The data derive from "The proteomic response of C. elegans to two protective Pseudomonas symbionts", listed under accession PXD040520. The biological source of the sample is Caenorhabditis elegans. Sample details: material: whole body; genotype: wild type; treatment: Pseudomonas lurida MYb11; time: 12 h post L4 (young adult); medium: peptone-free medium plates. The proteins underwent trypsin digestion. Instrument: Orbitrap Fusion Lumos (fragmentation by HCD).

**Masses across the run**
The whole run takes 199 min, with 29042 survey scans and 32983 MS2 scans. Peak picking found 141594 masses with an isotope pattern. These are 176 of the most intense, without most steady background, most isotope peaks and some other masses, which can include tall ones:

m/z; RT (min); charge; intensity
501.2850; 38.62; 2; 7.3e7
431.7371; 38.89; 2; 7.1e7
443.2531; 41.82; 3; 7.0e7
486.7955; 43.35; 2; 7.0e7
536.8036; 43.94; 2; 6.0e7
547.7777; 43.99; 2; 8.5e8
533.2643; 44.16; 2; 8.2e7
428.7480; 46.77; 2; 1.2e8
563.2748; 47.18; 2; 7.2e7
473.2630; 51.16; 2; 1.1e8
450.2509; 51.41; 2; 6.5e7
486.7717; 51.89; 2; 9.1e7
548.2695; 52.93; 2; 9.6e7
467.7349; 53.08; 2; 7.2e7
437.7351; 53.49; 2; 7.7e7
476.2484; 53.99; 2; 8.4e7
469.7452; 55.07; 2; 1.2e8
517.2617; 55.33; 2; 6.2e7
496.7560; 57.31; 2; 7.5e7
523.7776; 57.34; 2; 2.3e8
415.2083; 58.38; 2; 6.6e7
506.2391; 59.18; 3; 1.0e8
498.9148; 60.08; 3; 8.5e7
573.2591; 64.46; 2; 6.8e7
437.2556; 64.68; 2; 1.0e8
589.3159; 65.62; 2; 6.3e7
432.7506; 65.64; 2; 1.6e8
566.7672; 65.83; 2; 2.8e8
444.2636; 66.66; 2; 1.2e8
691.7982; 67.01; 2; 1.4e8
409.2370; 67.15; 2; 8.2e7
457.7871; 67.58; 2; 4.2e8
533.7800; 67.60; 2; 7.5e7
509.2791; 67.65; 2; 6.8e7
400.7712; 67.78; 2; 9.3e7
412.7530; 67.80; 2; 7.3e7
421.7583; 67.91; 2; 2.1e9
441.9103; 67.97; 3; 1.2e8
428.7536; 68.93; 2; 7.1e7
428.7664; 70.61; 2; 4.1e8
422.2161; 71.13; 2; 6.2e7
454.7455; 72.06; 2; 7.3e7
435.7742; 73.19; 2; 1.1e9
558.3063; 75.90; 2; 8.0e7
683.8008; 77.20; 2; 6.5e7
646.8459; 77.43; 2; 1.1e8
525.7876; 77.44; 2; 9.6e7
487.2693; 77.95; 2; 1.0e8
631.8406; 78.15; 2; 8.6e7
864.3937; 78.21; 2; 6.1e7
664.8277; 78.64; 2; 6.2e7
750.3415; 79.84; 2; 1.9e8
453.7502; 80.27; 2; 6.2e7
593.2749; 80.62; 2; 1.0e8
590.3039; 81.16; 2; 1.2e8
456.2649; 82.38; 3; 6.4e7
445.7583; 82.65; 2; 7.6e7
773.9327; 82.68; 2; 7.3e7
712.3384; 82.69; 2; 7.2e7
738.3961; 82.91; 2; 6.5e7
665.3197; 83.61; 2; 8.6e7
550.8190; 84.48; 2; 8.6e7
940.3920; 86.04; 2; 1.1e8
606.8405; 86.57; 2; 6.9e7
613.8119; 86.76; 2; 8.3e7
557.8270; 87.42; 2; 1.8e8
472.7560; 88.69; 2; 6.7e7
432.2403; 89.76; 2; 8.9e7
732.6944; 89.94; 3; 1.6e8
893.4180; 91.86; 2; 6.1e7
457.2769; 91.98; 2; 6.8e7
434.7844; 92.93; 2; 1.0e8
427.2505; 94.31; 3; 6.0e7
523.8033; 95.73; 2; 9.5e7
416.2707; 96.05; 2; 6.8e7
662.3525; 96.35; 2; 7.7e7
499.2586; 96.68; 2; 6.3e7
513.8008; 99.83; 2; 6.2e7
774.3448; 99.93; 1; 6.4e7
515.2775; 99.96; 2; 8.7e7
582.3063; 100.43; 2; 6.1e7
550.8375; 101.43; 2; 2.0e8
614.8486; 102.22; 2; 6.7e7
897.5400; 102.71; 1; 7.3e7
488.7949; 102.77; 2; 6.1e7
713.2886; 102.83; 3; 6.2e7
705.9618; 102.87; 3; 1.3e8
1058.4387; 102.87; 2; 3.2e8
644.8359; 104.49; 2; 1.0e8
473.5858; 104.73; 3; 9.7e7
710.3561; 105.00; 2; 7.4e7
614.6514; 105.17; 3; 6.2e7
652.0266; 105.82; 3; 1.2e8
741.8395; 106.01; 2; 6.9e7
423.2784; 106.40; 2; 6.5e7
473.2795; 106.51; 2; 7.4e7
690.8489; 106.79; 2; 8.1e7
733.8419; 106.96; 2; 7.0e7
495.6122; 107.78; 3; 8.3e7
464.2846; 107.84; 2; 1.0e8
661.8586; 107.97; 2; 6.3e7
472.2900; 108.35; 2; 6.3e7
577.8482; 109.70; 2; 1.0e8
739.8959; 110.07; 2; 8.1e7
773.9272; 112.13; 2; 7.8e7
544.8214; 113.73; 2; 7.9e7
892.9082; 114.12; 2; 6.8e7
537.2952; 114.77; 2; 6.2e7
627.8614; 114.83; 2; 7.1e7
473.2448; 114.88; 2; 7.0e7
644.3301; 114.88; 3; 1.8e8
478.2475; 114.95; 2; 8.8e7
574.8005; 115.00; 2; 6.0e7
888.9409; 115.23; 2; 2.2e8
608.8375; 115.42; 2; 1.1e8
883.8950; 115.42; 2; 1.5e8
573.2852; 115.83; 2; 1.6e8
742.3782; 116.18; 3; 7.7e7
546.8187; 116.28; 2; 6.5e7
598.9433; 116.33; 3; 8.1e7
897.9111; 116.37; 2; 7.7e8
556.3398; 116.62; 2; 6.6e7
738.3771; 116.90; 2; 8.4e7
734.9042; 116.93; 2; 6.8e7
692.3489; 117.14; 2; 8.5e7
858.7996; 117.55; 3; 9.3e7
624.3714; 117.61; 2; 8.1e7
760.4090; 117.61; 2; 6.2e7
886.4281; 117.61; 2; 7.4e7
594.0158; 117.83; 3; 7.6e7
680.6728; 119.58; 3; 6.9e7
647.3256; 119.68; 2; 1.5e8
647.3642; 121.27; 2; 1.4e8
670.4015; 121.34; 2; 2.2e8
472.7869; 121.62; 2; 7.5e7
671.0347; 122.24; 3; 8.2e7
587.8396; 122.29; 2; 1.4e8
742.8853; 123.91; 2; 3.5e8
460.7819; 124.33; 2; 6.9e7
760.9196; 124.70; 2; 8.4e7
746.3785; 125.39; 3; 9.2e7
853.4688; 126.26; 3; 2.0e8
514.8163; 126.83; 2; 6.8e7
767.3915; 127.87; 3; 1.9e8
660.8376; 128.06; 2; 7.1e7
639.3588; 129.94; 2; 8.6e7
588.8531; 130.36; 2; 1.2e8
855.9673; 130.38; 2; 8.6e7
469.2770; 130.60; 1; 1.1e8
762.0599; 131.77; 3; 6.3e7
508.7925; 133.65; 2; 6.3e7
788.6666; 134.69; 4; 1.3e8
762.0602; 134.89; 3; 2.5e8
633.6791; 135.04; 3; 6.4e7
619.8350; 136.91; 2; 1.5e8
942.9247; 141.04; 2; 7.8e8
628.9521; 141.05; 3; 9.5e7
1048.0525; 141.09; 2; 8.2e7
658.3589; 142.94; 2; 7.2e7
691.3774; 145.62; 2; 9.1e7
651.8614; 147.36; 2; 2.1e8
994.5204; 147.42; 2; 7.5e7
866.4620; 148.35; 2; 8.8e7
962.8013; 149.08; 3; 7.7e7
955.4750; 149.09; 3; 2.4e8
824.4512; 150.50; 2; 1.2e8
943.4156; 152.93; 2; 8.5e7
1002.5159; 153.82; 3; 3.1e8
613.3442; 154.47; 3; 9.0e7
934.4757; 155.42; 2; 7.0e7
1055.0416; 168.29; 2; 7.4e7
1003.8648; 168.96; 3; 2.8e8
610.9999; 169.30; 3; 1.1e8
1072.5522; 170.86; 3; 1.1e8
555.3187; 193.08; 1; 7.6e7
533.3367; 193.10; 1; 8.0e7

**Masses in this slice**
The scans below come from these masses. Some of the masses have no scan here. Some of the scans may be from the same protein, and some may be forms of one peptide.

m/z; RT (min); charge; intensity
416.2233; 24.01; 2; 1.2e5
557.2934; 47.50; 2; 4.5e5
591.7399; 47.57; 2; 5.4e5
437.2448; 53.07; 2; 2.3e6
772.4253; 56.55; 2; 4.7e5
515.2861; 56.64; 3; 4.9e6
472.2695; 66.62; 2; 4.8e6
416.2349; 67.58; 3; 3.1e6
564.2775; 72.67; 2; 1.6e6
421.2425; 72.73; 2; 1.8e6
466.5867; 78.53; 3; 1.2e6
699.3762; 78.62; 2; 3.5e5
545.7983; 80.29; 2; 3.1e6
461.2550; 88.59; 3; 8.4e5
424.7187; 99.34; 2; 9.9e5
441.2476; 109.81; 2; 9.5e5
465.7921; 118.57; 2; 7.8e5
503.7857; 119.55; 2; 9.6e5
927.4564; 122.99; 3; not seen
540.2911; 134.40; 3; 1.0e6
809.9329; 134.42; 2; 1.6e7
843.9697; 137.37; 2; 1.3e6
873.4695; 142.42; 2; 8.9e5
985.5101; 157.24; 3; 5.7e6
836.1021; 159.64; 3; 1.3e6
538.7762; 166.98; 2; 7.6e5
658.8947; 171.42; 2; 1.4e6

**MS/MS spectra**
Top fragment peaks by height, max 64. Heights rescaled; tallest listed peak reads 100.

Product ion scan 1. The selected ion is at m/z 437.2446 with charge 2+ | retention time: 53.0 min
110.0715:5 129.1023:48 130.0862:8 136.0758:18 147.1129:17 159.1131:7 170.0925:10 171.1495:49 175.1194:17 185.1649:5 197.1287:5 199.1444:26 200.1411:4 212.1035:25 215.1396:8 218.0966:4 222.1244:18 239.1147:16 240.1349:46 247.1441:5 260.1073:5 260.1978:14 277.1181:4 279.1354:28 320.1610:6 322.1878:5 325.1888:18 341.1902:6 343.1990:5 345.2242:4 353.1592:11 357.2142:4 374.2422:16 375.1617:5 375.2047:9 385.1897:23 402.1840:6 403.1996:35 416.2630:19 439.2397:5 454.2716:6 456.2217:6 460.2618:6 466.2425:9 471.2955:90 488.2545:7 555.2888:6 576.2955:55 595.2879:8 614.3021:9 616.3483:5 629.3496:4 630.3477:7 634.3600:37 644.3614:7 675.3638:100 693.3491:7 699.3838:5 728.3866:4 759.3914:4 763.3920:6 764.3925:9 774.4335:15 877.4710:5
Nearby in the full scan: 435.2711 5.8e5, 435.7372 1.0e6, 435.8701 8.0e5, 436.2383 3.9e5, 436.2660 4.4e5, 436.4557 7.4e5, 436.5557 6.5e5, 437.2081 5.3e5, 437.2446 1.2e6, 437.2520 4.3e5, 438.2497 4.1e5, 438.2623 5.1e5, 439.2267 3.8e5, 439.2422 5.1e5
Peak labels: 129.10 -> y1-H2O | 130.09 -> y1-NH3 | 136.08 -> Y immonium | 147.11 -> y1 | 222.12 -> b2-H2O | 240.13 -> b2 | 260.20 -> y2 | 325.19 -> PNL internal | 357.21 -> y3-NH3 | 374.24 -> y3 | 375.20 -> a3 | 385.19 -> b3-H2O | 403.20 -> b3 | 454.27 -> y4-NH3 | 471.30 -> y4 | 488.25 -> YPNL internal | 614.30 -> b5 | 634.36 -> y5
Peptide call: (pyro)-QKYPNLK
P(correct): 0.99
Other contenders: none in contention

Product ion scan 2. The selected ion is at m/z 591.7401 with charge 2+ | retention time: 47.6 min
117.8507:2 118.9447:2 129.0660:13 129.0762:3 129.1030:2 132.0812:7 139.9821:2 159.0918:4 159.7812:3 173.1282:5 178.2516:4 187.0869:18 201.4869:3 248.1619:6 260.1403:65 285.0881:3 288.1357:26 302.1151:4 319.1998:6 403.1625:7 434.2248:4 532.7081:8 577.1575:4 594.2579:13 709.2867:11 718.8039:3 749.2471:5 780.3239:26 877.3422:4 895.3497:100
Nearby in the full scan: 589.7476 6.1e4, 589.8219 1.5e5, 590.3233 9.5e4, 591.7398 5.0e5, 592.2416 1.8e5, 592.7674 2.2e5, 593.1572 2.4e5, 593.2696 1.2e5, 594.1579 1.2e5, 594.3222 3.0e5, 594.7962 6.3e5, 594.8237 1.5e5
Peak labels: 129.10 -> y1-H2O | 159.09 -> W immonium | 248.16 -> y2 | 260.14 -> a2 | 288.14 -> b2 | 302.12 -> WD internal | 319.20 -> y3 | 403.16 -> b3 | 434.22 -> y4 | 532.71 -> y9-NH3^2+ | 594.26 -> y5 | 709.29 -> y6 | 780.32 -> y7 | 877.34 -> y8-H2O | 895.35 -> y8
Peptide call: TWDADC(cam)DATK
P(correct): 0.99
Other contenders: none in contention

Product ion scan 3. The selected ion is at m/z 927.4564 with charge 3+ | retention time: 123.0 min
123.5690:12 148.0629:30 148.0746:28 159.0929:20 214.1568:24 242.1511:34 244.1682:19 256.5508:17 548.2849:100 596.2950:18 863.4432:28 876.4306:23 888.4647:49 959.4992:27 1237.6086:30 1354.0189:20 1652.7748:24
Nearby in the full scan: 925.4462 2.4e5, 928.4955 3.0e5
Peak labels: 159.09 -> W immonium | 214.16 -> a2 | 242.15 -> b2 | 548.28 -> y4 | 876.43 -> y15^2+ | 888.46 -> y7 | 959.50 -> y8 | 1652.77 -> y14
Peptide call: QIWATNTITVSDVDYNAPKDPEFR
P(correct): 0.90
Other contenders: none in contention

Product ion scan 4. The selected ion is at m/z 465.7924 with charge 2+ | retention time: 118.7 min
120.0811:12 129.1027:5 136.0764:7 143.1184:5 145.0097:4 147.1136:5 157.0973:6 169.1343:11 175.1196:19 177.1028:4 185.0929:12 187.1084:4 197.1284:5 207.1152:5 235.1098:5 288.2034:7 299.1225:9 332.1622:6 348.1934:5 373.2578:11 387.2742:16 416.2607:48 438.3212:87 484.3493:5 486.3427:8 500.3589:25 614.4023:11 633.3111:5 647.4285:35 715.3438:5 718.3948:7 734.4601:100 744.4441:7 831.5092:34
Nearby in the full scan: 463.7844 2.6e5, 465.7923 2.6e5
Peak labels: 120.08 -> F immonium | 157.10 -> PS-CO internal | 169.13 -> a2 | 175.12 -> y1 | 185.09 -> PS internal | 197.13 -> b2 | 207.12 -> SF-CO internal | 235.11 -> SF internal | 288.20 -> y2 | 332.16 -> PSF internal | 348.19 -> SFL internal | 387.27 -> y3 | 416.26 -> y7^2+ | 500.36 -> y4 | 647.43 -> y5 | 734.46 -> y6 | 831.51 -> y7
Peptide call: VPSFLVIR
P(correct): 0.99
Other contenders: none in contention

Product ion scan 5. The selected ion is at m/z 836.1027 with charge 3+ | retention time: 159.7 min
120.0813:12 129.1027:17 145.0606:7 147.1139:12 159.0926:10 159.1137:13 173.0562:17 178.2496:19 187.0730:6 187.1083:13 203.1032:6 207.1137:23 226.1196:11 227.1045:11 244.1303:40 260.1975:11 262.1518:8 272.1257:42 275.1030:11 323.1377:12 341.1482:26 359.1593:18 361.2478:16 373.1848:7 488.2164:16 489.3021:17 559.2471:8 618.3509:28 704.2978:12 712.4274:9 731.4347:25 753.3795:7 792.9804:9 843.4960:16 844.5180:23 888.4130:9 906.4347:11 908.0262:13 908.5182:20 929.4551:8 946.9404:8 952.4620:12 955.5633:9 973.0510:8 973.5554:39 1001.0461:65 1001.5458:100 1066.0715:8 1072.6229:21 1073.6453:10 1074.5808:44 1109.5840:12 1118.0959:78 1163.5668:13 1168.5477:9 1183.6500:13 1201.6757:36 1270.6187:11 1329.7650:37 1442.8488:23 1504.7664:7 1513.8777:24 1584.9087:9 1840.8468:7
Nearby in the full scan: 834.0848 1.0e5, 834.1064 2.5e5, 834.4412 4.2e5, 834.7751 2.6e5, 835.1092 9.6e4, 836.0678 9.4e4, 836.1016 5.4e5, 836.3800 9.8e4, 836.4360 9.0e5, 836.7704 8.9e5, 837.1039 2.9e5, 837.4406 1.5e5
Peak labels: 120.08 -> F immonium | 129.10 -> y1-H2O | 145.06 -> a2 | 147.11 -> y1 | 159.11 -> VS-CO internal | 173.06 -> b2 | 187.07 -> GE internal | 187.11 -> VS internal | 244.13 -> a3 | 260.20 -> y2 | 272.13 -> b3 | 341.15 -> b4-H2O | 359.16 -> b4 | 361.25 -> y3 | 488.22 -> b5-H2O | 489.30 -> y4 | 618.35 -> y5 | 731.43 -> y6 | 843.50 -> y15^2+ | 844.52 -> y7 | 908.03 -> y16^2+ | 955.56 -> y8-H2O | 973.56 -> y8 | 1001.05 -> y18^2+ | 1001.55 -> y18^2+ M+1 | 1066.07 -> y19-NH3^2+ | 1072.62 -> y9 | 1074.58 -> y19^2+ | 1109.58 -> y20-NH3^2+ | 1118.10 -> y20^2+ | 1183.65 -> y10-H2O | 1201.68 -> y10 | 1329.77 -> y11 | 1442.85 -> y12 | 1513.88 -> y13 | 1584.91 -> y14
Peptide call: DGVSFGEETAALKEVEIIEQTIK
P(correct): 0.99
Other contenders: none in contention

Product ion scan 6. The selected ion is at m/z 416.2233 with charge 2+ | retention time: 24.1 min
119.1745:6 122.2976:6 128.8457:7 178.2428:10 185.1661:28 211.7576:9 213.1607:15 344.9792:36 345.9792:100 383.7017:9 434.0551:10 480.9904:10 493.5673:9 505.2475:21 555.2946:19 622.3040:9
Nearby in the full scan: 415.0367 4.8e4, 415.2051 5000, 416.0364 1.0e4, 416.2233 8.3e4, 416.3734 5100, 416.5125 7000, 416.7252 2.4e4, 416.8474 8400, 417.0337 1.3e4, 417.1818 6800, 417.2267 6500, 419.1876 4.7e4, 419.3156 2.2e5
Peak labels: 185.17 -> a2 | 213.16 -> b2 | 505.25 -> y4
Peptide call: IVNPNM(ox)K
P(correct): 0.90
Other contenders: none in contention

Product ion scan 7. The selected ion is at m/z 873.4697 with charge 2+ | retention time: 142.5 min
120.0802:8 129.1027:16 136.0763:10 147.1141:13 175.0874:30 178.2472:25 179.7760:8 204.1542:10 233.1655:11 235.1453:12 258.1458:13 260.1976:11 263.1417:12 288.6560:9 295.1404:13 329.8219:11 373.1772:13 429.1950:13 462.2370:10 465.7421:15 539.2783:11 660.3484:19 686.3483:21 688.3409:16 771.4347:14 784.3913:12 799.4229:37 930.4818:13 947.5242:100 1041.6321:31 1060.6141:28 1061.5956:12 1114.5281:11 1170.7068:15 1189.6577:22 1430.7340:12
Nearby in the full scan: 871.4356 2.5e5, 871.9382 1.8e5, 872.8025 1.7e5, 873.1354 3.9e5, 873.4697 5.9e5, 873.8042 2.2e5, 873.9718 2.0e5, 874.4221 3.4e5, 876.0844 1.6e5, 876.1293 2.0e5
Peak labels: 120.08 -> F immonium | 129.10 -> y1-H2O | 147.11 -> y1 | 258.15 -> b2 | 260.20 -> y2 | 373.18 -> b3 | 462.24 -> LSNF internal | 465.74 -> y8-NH3^2+ | 539.28 -> b5-H2O | 686.35 -> b6 | 688.34 -> PELSNF internal | 771.43 -> a7 | 799.42 -> b7 | 930.48 -> y8-NH3 | 947.52 -> y8 | 1060.61 -> y9 | 1189.66 -> y10
Peptide call: KEDALEIPELSNFLK
P(correct): 0.99
Other contenders: none in contention

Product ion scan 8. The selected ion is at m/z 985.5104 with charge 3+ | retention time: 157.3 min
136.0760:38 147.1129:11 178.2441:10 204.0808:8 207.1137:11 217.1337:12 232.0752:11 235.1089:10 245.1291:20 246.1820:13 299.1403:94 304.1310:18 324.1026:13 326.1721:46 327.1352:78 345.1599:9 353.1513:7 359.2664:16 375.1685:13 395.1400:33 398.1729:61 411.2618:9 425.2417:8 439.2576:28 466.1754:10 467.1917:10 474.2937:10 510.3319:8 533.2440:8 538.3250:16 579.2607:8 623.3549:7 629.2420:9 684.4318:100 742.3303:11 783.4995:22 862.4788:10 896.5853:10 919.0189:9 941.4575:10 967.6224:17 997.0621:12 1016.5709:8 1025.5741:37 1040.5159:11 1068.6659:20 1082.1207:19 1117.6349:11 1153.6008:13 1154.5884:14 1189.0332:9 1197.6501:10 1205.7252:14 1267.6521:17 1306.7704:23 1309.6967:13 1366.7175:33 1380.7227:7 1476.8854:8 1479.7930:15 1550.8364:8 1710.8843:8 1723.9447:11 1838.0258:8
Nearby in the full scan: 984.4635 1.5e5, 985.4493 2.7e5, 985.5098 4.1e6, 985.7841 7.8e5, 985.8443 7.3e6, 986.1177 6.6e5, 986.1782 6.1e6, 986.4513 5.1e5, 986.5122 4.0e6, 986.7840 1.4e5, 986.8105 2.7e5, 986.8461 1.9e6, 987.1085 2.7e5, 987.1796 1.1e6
Peak labels: 136.08 -> Y immonium | 147.11 -> y1 | 204.08 -> C(cam)A-CO internal | 207.11 -> YA-CO internal | 232.08 -> C(cam)A internal | 235.11 -> YA internal | 246.18 -> y2 | 299.14 -> a2 | 324.10 -> YC(cam) internal | 326.17 -> PLD internal | 327.14 -> b2 | 345.16 -> C(cam)AL internal | 359.27 -> y3 | 395.14 -> AYC(cam) internal | 398.17 -> b3 | 425.24 -> VPLD internal | 439.26 -> PLDL internal | 466.18 -> AYC(cam)A internal | 474.29 -> y4 | 538.33 -> PLDLV internal | 684.43 -> y6 | 783.50 -> y7 | 862.48 -> y16^2+ | 896.59 -> y8 | 919.02 -> y17^2+ | 967.62 -> y9 | 997.06 -> y19^2+ | 1016.57 -> y20-H2O^2+ | 1025.57 -> y20^2+ | 1068.67 -> y10 | 1082.12 -> y21^2+ | 1117.63 -> y22^2+ | 1197.65 -> y23^2+ | 1205.73 -> y11 | 1306.77 -> y12 | 1476.89 -> y14 | 1723.94 -> y16
Peptide call: YYAYC(cam)ALGGVLSC(cam)GITHTAIVPLDLVK
P(correct): 0.99
Other contenders: none in contention

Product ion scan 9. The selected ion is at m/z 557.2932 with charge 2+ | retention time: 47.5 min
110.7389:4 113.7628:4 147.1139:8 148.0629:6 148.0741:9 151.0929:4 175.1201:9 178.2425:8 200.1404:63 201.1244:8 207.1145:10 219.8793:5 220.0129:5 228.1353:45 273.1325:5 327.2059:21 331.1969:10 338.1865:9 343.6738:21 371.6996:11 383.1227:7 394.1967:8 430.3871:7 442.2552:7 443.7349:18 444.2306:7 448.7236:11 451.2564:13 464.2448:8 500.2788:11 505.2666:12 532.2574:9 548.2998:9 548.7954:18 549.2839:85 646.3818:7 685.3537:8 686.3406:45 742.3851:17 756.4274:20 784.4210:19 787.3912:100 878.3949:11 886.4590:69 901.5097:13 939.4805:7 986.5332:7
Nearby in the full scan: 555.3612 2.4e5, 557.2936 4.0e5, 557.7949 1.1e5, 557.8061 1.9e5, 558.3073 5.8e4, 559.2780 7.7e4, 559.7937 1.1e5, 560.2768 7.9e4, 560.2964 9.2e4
Peak labels: 175.12 -> y1 | 200.14 -> a2 | 201.12 -> VT internal | 228.14 -> b2 | 327.21 -> b3 | 338.19 -> y2 | 343.67 -> y5^2+ | 394.20 -> y6^2+ | 443.73 -> y7^2+ | 500.28 -> y8^2+ | 532.26 -> y4-NH3 | 548.30 -> precursor-H2O^2+ | 548.80 -> precursor-NH3^2+ | 549.28 -> y4 | 686.34 -> y5 | 787.39 -> y6 | 886.46 -> y7 | 939.48 -> b8
Peptide call: NLVTHPNYR
P(correct): 0.99
Other contenders: none in contention

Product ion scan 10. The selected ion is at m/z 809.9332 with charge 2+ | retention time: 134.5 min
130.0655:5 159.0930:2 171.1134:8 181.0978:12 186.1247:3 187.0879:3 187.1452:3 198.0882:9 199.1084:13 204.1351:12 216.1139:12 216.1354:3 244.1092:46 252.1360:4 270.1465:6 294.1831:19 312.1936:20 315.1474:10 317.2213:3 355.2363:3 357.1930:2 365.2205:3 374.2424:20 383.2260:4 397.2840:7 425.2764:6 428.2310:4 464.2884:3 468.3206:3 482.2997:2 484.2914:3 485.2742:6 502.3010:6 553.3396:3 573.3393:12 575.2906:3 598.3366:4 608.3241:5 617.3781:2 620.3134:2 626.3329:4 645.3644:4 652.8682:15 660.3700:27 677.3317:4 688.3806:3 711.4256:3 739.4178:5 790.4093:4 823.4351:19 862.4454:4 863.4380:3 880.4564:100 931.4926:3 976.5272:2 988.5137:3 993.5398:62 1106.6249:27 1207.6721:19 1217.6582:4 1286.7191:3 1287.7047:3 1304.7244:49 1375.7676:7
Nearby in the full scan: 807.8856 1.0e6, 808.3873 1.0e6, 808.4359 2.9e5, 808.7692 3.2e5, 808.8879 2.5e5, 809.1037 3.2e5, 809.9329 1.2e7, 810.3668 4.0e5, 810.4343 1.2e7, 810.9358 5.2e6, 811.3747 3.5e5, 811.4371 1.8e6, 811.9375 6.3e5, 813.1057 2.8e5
Peak labels: 159.09 -> W immonium | 171.11 -> LG internal | 181.10 -> PT-H2O internal | 186.12 -> y2-H2O | 199.11 -> PT internal | 204.14 -> y2 | 216.11 -> a2 | 244.11 -> b2 | 252.14 -> APT-H2O internal | 270.15 -> APT internal | 294.18 -> PTL-H2O internal | 312.19 -> PTL internal | 315.15 -> b3 | 317.22 -> y3 | 374.24 -> y4 | 425.28 -> PTLL internal | 482.30 -> PTLLG internal | 485.27 -> y5-NH3 | 502.30 -> y5 | 573.34 -> y6 | 598.34 -> a6 | 608.32 -> b6-H2O | 626.33 -> b6 | 645.36 -> PTLLGY internal | 652.87 -> y13^2+ | 660.37 -> y7 | 688.38 -> y14^2+ | 711.43 -> a7 | 739.42 -> b7 | 823.44 -> y8 | 862.45 -> y9-H2O | 863.44 -> y9-NH3 | 880.46 -> y9 | 993.54 -> y10 | 1106.62 -> y11 | 1207.67 -> y12 | 1286.72 -> y13-H2O | 1287.70 -> y13-NH3 | 1304.72 -> y13 | 1375.77 -> y14
Peptide call: GWAPTLLGYSAQGLGK
P(correct): 0.99
Other contenders: none in contention

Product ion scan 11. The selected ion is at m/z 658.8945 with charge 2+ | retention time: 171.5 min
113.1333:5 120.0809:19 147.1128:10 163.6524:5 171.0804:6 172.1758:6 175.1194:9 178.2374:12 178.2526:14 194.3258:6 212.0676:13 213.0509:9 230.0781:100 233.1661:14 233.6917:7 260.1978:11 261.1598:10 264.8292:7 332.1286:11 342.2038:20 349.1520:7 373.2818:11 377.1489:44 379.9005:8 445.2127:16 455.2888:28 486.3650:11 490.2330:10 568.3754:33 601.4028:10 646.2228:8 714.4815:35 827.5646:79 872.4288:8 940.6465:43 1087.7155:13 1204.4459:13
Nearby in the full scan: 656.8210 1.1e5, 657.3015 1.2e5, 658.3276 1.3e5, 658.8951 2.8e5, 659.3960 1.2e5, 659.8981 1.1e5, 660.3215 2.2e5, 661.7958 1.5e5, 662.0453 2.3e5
Peak labels: 120.08 -> F immonium | 147.11 -> y1 | 212.07 -> b2-H2O | 213.05 -> b2-NH3 | 230.08 -> b2 | 233.17 -> FI-CO internal | 260.20 -> y2 | 261.16 -> FI internal | 342.20 -> LLD internal | 349.15 -> a3 | 373.28 -> y3 | 377.15 -> b3 | 455.29 -> ILLD internal | 486.37 -> y4 | 490.23 -> b4 | 601.40 -> y5 | 714.48 -> y6 | 827.56 -> y7 | 940.65 -> y8 | 1087.72 -> y9
Peptide call: DNFILLDILLK
P(correct): 0.99
Other contenders: none in contention

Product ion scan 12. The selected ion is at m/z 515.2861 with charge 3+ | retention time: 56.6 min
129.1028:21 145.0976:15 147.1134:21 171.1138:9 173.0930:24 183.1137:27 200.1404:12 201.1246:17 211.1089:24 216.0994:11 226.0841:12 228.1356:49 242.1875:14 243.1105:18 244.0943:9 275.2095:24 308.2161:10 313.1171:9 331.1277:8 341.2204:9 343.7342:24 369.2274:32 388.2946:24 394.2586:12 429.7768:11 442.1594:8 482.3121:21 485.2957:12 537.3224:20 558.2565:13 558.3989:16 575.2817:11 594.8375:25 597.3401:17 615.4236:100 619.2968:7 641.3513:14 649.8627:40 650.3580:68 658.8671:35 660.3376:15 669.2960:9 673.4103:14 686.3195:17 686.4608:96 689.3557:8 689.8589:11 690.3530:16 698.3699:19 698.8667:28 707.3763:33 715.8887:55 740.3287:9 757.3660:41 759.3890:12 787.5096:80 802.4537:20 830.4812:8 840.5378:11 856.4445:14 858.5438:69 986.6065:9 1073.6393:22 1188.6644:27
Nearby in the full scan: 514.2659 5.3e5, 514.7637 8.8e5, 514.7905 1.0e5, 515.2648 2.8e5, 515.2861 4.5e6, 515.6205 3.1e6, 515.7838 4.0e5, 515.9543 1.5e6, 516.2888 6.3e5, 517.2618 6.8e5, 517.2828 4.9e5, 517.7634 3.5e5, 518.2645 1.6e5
Peak labels: 129.10 -> y1-H2O | 145.10 -> AT-CO internal | 147.11 -> y1 | 171.11 -> GI internal | 173.09 -> AT internal | 200.14 -> a2 | 211.11 -> b2-NH3 | 216.10 -> SQ internal | 228.14 -> b2 | 242.19 -> LK internal | 243.11 -> NQ internal | 244.09 -> QD internal | 275.21 -> y2 | 308.22 -> y6^2+ | 313.12 -> QDS-H2O internal | 331.13 -> QDS internal | 341.22 -> GGIL internal | 343.73 -> y7^2+ | 388.29 -> y3 | 394.26 -> y8^2+ | 429.78 -> y9^2+ | 485.30 -> y10-NH3^2+ | 537.32 -> y11^2+ | 558.26 -> b5 | 558.40 -> y5 | 594.84 -> y12^2+ | 615.42 -> y6 | 649.86 -> y13-H2O^2+ | 650.36 -> y13-NH3^2+ | 658.87 -> y13^2+ | 686.32 -> b6 | 686.46 -> y7 | 707.38 -> y14-NH3^2+ | 715.89 -> y14^2+ | 740.33 -> b7-NH3 | 787.51 -> y8 | 840.54 -> y9-H2O | 858.54 -> y9 | 986.61 -> y10 | 1073.64 -> y11 | 1188.66 -> y12
Peptide call: LNQDSQATAGGILKK
P(correct): 0.99
Other contenders: none in contention

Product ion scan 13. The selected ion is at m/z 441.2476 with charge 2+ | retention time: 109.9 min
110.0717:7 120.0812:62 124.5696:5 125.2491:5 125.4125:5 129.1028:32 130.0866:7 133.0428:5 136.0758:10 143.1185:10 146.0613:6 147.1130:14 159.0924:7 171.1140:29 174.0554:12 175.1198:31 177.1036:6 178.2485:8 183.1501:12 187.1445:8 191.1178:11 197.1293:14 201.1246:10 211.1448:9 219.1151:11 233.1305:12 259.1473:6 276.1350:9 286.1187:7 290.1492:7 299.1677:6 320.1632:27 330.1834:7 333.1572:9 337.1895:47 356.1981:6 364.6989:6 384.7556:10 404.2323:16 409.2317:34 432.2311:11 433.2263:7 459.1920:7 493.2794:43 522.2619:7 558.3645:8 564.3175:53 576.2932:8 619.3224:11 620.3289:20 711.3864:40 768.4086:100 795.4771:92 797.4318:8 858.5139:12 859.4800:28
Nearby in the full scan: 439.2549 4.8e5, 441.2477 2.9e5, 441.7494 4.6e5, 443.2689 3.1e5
Peak labels: 120.08 -> F immonium | 129.10 -> y1-H2O | 130.09 -> y1-NH3 | 143.12 -> a2 | 147.11 -> y1 | 159.09 -> W immonium | 171.11 -> b2 | 191.12 -> FA-CO internal | 219.12 -> FA internal | 276.14 -> GFA internal | 290.15 -> VW(kyn) internal | 320.16 -> y2-NH3 | 333.16 -> GFAG internal | 337.19 -> y2 | 356.20 -> y6^2+ | 493.28 -> y4 | 564.32 -> y5 | 711.39 -> y6 | 768.41 -> y7
Peptide call: LGFAGVW(kyn)K
P(correct): 0.90
Other contenders: none in contention

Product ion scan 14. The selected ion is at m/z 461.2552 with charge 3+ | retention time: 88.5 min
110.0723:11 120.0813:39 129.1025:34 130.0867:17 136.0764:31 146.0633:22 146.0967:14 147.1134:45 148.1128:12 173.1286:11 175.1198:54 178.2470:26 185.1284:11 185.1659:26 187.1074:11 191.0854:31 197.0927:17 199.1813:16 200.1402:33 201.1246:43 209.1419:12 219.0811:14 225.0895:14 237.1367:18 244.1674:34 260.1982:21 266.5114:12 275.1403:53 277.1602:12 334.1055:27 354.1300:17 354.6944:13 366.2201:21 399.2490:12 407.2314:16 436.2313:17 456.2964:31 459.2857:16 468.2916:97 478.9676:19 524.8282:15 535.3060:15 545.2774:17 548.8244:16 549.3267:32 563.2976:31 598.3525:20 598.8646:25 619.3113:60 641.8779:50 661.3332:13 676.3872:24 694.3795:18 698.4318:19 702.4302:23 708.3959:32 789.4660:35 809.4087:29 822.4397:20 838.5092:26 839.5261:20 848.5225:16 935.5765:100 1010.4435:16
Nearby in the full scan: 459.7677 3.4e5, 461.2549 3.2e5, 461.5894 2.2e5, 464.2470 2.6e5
Peak labels: 110.07 -> H immonium | 129.10 -> y1-H2O | 130.09 -> y1-NH3 | 147.11 -> y1 | 191.09 -> a2 | 219.08 -> b2 | 260.20 -> y2 | 334.11 -> b3 | 459.29 -> y8-H2O^2+ | 468.29 -> y8^2+ | 524.83 -> y9^2+ | 563.30 -> PTQHV internal | 838.51 -> y7 | 935.58 -> y8
Peptide call: MSDIPTQHVLLK
P(correct): 0.99
Other contenders: none in contention

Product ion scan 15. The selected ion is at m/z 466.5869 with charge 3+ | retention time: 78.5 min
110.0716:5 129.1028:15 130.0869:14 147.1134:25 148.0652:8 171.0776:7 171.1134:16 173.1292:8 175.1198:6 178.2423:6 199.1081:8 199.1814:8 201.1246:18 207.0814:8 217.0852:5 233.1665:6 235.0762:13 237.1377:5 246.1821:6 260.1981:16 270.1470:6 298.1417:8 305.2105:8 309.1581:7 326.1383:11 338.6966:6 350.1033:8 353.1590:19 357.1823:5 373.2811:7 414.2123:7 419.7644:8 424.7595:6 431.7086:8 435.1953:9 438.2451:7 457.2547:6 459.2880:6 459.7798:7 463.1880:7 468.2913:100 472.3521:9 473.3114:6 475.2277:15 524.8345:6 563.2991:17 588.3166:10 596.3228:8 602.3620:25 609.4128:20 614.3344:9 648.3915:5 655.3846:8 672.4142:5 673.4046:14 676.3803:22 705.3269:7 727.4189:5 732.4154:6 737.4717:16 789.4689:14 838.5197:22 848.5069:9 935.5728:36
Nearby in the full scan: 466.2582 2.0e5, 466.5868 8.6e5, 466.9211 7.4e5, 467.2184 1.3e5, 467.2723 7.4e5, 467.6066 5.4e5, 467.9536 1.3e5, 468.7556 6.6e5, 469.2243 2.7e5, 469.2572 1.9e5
Compared with scan 14, the neutral mass is about 16.00 Da heavier. Recurring here: that scan's y1, y2, y7, y8, y8^2+ and y9^2+. Moved by the same mass: that scan's b2 to 235.08, b3 to 350.10.
Peak labels: 110.07 -> H immonium | 129.10 -> y1-H2O | 130.09 -> y1-NH3 | 147.11 -> y1 | 171.08 -> b2-CH4SO | 171.11 -> PT-CO internal | 199.11 -> PT internal | 207.08 -> a2 | 235.08 -> b2 | 237.14 -> HV internal | 260.20 -> y2 | 305.21 -> y5^2+ | 350.10 -> b3 | 373.28 -> y3 | 419.76 -> y7^2+ | 435.20 -> a4 | 459.29 -> y8-H2O^2+ | 459.78 -> y8-NH3^2+ | 463.19 -> b4 | 468.29 -> y8^2+ | 472.35 -> y4 | 524.83 -> y9^2+ | 563.30 -> PTQHV internal | 609.41 -> y5 | 676.38 -> PTQHVL internal | 737.47 -> y6 | 838.52 -> y7 | 935.57 -> y8
Peptide call: M(ox)SDIPTQHVLLK
P(correct): 0.99
Other contenders: none in contention
Probable co-eluting peptide: REQISLATQVVR/3 at m/z 467.27, with 175.12 -> y1 | 414.21 -> b3 | 602.36 -> y5 | 673.40 -> y6 | 727.42 -> b6

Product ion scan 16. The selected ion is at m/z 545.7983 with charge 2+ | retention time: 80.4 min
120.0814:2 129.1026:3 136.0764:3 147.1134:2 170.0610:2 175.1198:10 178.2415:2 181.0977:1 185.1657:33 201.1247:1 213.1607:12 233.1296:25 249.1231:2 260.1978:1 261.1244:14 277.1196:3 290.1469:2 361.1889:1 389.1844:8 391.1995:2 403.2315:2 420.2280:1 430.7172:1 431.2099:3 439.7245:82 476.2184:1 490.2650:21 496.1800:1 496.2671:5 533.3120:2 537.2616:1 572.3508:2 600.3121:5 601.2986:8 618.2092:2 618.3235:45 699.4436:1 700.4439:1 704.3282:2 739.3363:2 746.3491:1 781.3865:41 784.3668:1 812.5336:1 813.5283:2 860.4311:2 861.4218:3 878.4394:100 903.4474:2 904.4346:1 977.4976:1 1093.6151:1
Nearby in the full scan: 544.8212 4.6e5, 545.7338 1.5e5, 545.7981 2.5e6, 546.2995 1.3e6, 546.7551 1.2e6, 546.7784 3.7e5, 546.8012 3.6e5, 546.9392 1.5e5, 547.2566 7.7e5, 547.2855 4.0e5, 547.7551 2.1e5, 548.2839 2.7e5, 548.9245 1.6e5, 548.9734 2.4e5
Peak labels: 136.08 -> Y immonium | 175.12 -> y1 | 185.17 -> a2 | 201.12 -> SI internal | 213.16 -> b2 | 233.13 -> PY-CO internal | 261.12 -> PY internal | 290.15 -> y2 | 389.18 -> PYQ internal | 391.20 -> y6^2+ | 403.23 -> y3 | 430.72 -> y7-H2O^2+ | 431.21 -> y7-NH3^2+ | 439.72 -> y7^2+ | 476.22 -> PYQS internal | 490.27 -> y4 | 496.27 -> y8^2+ | 600.31 -> y5-H2O | 601.30 -> y5-NH3 | 618.32 -> y5 | 704.33 -> PYQSID internal | 781.39 -> y6 | 860.43 -> y7-H2O | 861.42 -> y7-NH3 | 878.44 -> y7
Peptide call: VLPYQSIDR
P(correct): 0.99
Other contenders: none in contention

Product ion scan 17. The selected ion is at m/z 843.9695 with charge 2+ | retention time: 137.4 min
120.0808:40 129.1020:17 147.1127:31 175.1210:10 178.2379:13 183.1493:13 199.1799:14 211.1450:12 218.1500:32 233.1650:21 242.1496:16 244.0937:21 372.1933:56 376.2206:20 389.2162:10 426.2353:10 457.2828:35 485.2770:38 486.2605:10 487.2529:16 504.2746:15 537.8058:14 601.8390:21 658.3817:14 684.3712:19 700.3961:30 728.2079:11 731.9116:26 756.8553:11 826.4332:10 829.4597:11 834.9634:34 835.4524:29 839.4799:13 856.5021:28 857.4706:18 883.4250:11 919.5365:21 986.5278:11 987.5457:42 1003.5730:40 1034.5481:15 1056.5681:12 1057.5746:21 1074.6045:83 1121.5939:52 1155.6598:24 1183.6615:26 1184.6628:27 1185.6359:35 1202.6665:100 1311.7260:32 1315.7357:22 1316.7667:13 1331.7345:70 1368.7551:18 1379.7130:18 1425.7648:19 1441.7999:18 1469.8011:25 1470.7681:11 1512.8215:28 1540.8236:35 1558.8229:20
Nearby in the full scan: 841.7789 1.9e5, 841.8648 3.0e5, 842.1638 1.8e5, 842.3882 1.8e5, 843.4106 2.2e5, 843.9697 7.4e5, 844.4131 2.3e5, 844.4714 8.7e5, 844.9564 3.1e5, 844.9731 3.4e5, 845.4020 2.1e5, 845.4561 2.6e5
Peak labels: 120.08 -> F immonium | 129.10 -> y1-H2O | 147.11 -> y1 | 218.15 -> y2 | 242.15 -> IQ internal | 372.19 -> b3 | 376.22 -> y4 | 389.22 -> FIQ internal | 457.28 -> a4 | 485.28 -> b4 | 486.26 -> y5-H2O | 487.25 -> y5-NH3 | 504.27 -> y5 | 537.81 -> y10^2+ | 601.84 -> y11^2+ | 658.38 -> y12^2+ | 684.37 -> b6 | 700.40 -> y7 | 731.91 -> y13^2+ | 834.96 -> precursor-H2O^2+ | 835.45 -> precursor-NH3^2+ | 839.48 -> y8-NH3 | 856.50 -> y8 | 986.53 -> y9-NH3 | 987.55 -> b8 | 1003.57 -> y9 | 1057.57 -> y10-NH3 | 1074.60 -> y10 | 1183.66 -> b10 | 1184.66 -> y11-H2O | 1185.64 -> y11-NH3 | 1202.67 -> y11 | 1311.73 -> b11 | 1315.74 -> y12 | 1368.76 -> b12 | 1441.80 -> a13 | 1469.80 -> b13 | 1540.82 -> b14
Peptide call: (pyro)-QIFIQAFRPVQGTAK
P(correct): 0.99
Other contenders: none in contention

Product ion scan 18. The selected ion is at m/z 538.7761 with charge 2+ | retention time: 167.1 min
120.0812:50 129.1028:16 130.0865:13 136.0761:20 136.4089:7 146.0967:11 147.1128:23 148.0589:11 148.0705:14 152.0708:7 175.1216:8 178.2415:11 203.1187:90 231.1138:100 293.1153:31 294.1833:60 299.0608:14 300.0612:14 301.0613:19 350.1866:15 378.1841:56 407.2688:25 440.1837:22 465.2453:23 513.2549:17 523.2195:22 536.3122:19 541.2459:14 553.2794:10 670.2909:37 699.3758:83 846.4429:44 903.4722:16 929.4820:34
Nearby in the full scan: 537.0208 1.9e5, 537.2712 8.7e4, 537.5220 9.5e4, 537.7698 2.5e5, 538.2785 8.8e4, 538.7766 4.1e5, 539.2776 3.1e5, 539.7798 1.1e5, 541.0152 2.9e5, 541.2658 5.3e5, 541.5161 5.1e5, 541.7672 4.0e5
Peak labels: 120.08 -> F immonium | 129.10 -> y1-H2O | 130.09 -> y1-NH3 | 136.08 -> Y immonium | 146.10 -> a1 | 147.11 -> y1 | 203.12 -> a2 | 231.11 -> b2 | 293.12 -> YE internal | 294.18 -> y2 | 350.19 -> y5^2+ | 378.18 -> b3 | 407.27 -> y3 | 440.18 -> FYE internal | 513.25 -> a4 | 536.31 -> y4 | 541.25 -> b4 | 670.29 -> b5 | 699.38 -> y5 | 846.44 -> y6 | 903.47 -> y7
Peptide call: (+26)-FGFYEIFK
P(correct): 0.90
Other contenders: none in contention

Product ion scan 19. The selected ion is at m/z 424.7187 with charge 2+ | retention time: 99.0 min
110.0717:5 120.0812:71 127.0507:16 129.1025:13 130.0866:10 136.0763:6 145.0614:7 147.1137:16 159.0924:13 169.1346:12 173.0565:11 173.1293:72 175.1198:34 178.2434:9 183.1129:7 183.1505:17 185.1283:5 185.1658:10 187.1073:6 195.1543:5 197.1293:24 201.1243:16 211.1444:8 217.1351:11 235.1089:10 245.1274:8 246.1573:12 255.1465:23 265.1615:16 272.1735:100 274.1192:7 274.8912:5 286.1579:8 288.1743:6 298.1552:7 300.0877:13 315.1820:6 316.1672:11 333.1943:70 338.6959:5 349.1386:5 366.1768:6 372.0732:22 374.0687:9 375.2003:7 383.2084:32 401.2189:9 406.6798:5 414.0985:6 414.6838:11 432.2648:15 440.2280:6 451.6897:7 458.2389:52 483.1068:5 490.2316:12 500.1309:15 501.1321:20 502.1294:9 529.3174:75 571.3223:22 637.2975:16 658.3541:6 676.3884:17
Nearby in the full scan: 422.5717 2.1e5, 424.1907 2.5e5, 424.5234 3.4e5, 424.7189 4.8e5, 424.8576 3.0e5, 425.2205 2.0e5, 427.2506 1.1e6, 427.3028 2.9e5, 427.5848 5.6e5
Peak labels: 120.08 -> F immonium | 129.10 -> y1-H2O | 130.09 -> y1-NH3 | 145.06 -> a2 | 147.11 -> y1 | 159.09 -> W immonium | 173.06 -> b2 | 265.16 -> y4^2+ | 315.18 -> y2-H2O | 316.17 -> y2-NH3 | 333.19 -> y2 | 338.70 -> y5^2+ | 383.21 -> PVW internal | 432.26 -> y3 | 529.32 -> y4 | 676.39 -> y5
Peptide call: GDFPVWK
P(correct): 0.99
Other contenders: none in contention

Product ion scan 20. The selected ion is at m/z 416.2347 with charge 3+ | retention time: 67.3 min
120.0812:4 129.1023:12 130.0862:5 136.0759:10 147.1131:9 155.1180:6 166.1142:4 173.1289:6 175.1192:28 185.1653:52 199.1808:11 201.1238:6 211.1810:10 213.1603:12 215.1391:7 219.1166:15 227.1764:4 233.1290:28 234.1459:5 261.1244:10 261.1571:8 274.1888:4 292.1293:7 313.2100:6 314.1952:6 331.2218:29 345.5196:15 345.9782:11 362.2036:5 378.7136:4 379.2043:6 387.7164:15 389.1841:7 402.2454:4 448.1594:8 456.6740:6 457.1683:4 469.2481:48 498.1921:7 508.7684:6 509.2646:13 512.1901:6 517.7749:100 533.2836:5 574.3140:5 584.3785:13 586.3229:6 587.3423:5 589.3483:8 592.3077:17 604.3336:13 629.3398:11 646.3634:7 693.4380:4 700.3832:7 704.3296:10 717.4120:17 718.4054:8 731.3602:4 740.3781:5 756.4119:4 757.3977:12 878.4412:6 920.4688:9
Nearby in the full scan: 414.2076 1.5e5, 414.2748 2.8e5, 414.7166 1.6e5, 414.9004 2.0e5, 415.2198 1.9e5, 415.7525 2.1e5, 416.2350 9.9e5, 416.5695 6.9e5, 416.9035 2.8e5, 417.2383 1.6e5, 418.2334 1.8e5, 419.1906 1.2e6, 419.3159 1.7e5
Compared with scan 16, this peptide measures about 156.10 Da heavier. Shared peaks include scan 16's b2 and y1. Moved by the same mass, divided by the ion's charge: scan 16's y4 to 646.36 (y5 here), y6^2+ to 469.25 (y7^2+ here), y7^2+ to 517.77 (y8^2+ here), y8^2+ to 574.31 (y9^2+ here).
Peak labels: 136.08 -> Y immonium | 166.11 -> y2^2+ | 173.13 -> SI-CO internal | 175.12 -> y1 | 185.17 -> a2 | 201.12 -> SI internal | 213.16 -> b2 | 233.13 -> PY-CO internal | 261.12 -> PY internal | 292.13 -> YQ internal | 313.21 -> y2-H2O | 314.20 -> y2-NH3 | 331.22 -> y2 | 345.52 -> y8^3+ | 378.71 -> y6-H2O^2+ | 379.20 -> y6-NH3^2+ | 387.72 -> y6^2+ | 389.18 -> PYQ internal | 469.25 -> y7^2+ | 508.77 -> y8-H2O^2+ | 509.26 -> y8-NH3^2+ | 517.77 -> y8^2+ | 574.31 -> y9^2+ | 629.34 -> y5-NH3 | 646.36 -> y5 | 704.33 -> PYQSID internal | 756.41 -> y6-H2O | 757.40 -> y6-NH3 | 920.47 -> y7-NH3
Peptide call: VLPYQSIDRR
P(correct): 0.99
Other contenders: none in contention

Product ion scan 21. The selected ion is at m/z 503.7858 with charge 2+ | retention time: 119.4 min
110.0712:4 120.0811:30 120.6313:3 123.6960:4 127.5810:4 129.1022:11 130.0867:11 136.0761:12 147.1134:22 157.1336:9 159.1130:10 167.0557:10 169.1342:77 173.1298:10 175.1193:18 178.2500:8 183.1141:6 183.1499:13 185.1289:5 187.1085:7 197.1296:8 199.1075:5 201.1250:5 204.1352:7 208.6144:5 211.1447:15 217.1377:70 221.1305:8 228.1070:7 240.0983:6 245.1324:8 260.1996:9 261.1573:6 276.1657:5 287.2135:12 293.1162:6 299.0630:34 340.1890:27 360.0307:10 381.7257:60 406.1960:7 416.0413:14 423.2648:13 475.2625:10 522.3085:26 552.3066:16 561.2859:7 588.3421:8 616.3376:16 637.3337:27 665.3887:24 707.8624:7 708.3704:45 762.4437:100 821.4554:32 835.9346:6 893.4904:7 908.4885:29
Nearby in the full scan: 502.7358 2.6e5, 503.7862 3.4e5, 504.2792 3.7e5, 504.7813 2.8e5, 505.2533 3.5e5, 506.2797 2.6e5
Peak labels: 129.10 -> y1-H2O | 130.09 -> y1-NH3 | 136.08 -> Y immonium | 147.11 -> y1 | 217.14 -> a2 | 245.13 -> b2 | 260.20 -> y2 | 340.19 -> PLE internal | 381.73 -> y6^2+ | 423.26 -> y3 | 552.31 -> y4 | 616.34 -> PLEYL internal | 665.39 -> y5 | 762.44 -> y6 | 893.49 -> y7
Peptide call: LMPLEYLK
P(correct): 0.99
Other contenders: none in contention
Probable co-eluting peptide: VSIADFSLR/2 at m/z 504.28, with 175.12 -> y1 | 187.11 -> b2 | 522.31 -> y4 | 637.33 -> y5 | 708.37 -> y6 | 821.46 -> y7 | 908.49 -> y8

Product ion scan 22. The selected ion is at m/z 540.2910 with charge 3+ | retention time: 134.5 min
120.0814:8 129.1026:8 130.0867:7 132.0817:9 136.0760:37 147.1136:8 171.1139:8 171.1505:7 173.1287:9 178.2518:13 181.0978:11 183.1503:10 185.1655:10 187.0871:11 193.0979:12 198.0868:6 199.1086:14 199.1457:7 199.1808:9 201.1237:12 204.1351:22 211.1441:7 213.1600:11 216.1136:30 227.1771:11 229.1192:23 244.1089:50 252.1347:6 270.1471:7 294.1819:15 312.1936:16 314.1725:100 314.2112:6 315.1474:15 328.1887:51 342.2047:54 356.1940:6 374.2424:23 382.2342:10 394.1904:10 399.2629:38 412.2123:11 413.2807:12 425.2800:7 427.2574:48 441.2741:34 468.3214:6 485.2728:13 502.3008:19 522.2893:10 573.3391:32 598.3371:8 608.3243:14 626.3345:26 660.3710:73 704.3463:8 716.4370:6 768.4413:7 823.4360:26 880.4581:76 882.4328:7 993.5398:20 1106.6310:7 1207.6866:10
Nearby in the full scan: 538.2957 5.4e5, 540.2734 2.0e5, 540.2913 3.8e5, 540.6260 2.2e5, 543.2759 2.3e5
The same neutral mass as scan 10, in a different charge state and at about the same time. Recurring here: scan 10's y5, y6, y7, y8, y9, y10, y11 and y12.
Peak labels: 129.10 -> y1-H2O | 130.09 -> y1-NH3 | 136.08 -> Y immonium | 147.11 -> y1 | 171.11 -> LG internal | 181.10 -> PT-H2O internal | 199.11 -> PT internal | 199.18 -> LL-CO internal | 204.14 -> y2 | 216.11 -> a2 | 227.18 -> LL internal | 244.11 -> b2 | 252.13 -> APT-H2O internal | 270.15 -> APT internal | 294.18 -> PTL-H2O internal | 312.19 -> PTL internal | 315.15 -> b3 | 356.19 -> QGLG internal | 374.24 -> y4 | 394.19 -> b4-H2O | 425.28 -> PTLL internal | 485.27 -> y5-NH3 | 502.30 -> y5 | 573.34 -> y6 | 598.34 -> a6 | 608.32 -> b6-H2O | 626.33 -> b6 | 660.37 -> y7 | 823.44 -> y8 | 880.46 -> y9 | 993.54 -> y10 | 1106.63 -> y11 | 1207.69 -> y12
Peptide call: GWAPTLLGYSAQGLGK
P(correct): 0.99
Other contenders: none in contention

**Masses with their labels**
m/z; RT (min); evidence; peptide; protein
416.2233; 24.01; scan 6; IVNPNM(ox)K; csr-1
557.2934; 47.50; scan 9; NLVTHPNYR; csr-1
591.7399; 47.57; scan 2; TWDADC(cam)DATK; csr-1
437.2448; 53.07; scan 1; (pyro)-QKYPNLK; csr-1
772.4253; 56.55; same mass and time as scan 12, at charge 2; LNQDSQATAGGILKK; F01G4.6
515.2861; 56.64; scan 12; LNQDSQATAGGILKK; F01G4.6
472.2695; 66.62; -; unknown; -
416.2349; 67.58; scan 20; VLPYQSIDRR; csr-1
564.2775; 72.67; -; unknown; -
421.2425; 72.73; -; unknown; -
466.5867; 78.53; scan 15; M(ox)SDIPTQHVLLK; csr-1
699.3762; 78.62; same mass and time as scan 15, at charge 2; M(ox)SDIPTQHVLLK; csr-1
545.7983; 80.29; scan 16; VLPYQSIDR; csr-1
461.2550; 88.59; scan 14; MSDIPTQHVLLK; csr-1
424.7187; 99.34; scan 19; GDFPVWK; ctl-2
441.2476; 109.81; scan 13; LGFAGVW(kyn)K; F01G4.6
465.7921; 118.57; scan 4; VPSFLVIR; csr-1
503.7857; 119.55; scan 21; LMPLEYLK; csr-1
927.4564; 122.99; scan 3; QIWATNTITVSDVDYNAPKDPEFR; csr-1
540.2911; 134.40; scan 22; GWAPTLLGYSAQGLGK; F01G4.6
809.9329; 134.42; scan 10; GWAPTLLGYSAQGLGK; F01G4.6
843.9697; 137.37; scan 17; (pyro)-QIFIQAFRPVQGTAK; csr-1
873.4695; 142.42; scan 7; KEDALEIPELSNFLK; csr-1
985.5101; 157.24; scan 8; YYAYC(cam)ALGGVLSC(cam)GITHTAIVPLDLVK; F01G4.6
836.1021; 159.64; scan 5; DGVSFGEETAALKEVEIIEQTIK; csr-1
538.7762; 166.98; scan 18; (+26)-FGFYEIFK; F01G4.6
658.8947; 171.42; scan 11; DNFILLDILLK; csr-1

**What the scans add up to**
- Scans 1, 2, 3, 4, 5, 6, 7, 9, 11, 14, 15, 16, 17, 20 and 21: 14 peptides of Piwi domain-containing protein (csr-1, H2KZD5). These scans cover residues 223-233, 269-283, 413-419, 441-471, 488-505, 610-619, 660-668, 696-707, 844-866 and 925-947 of its 1030 residues.
- Scans 8, 10, 12, 13, 18 and 22: 5 peptides of Phosphate carrier protein, mitochondrial (F01G4.6, P40614). These scans cover residues 42-68, 100-123 and 269-291 of its 340 residues.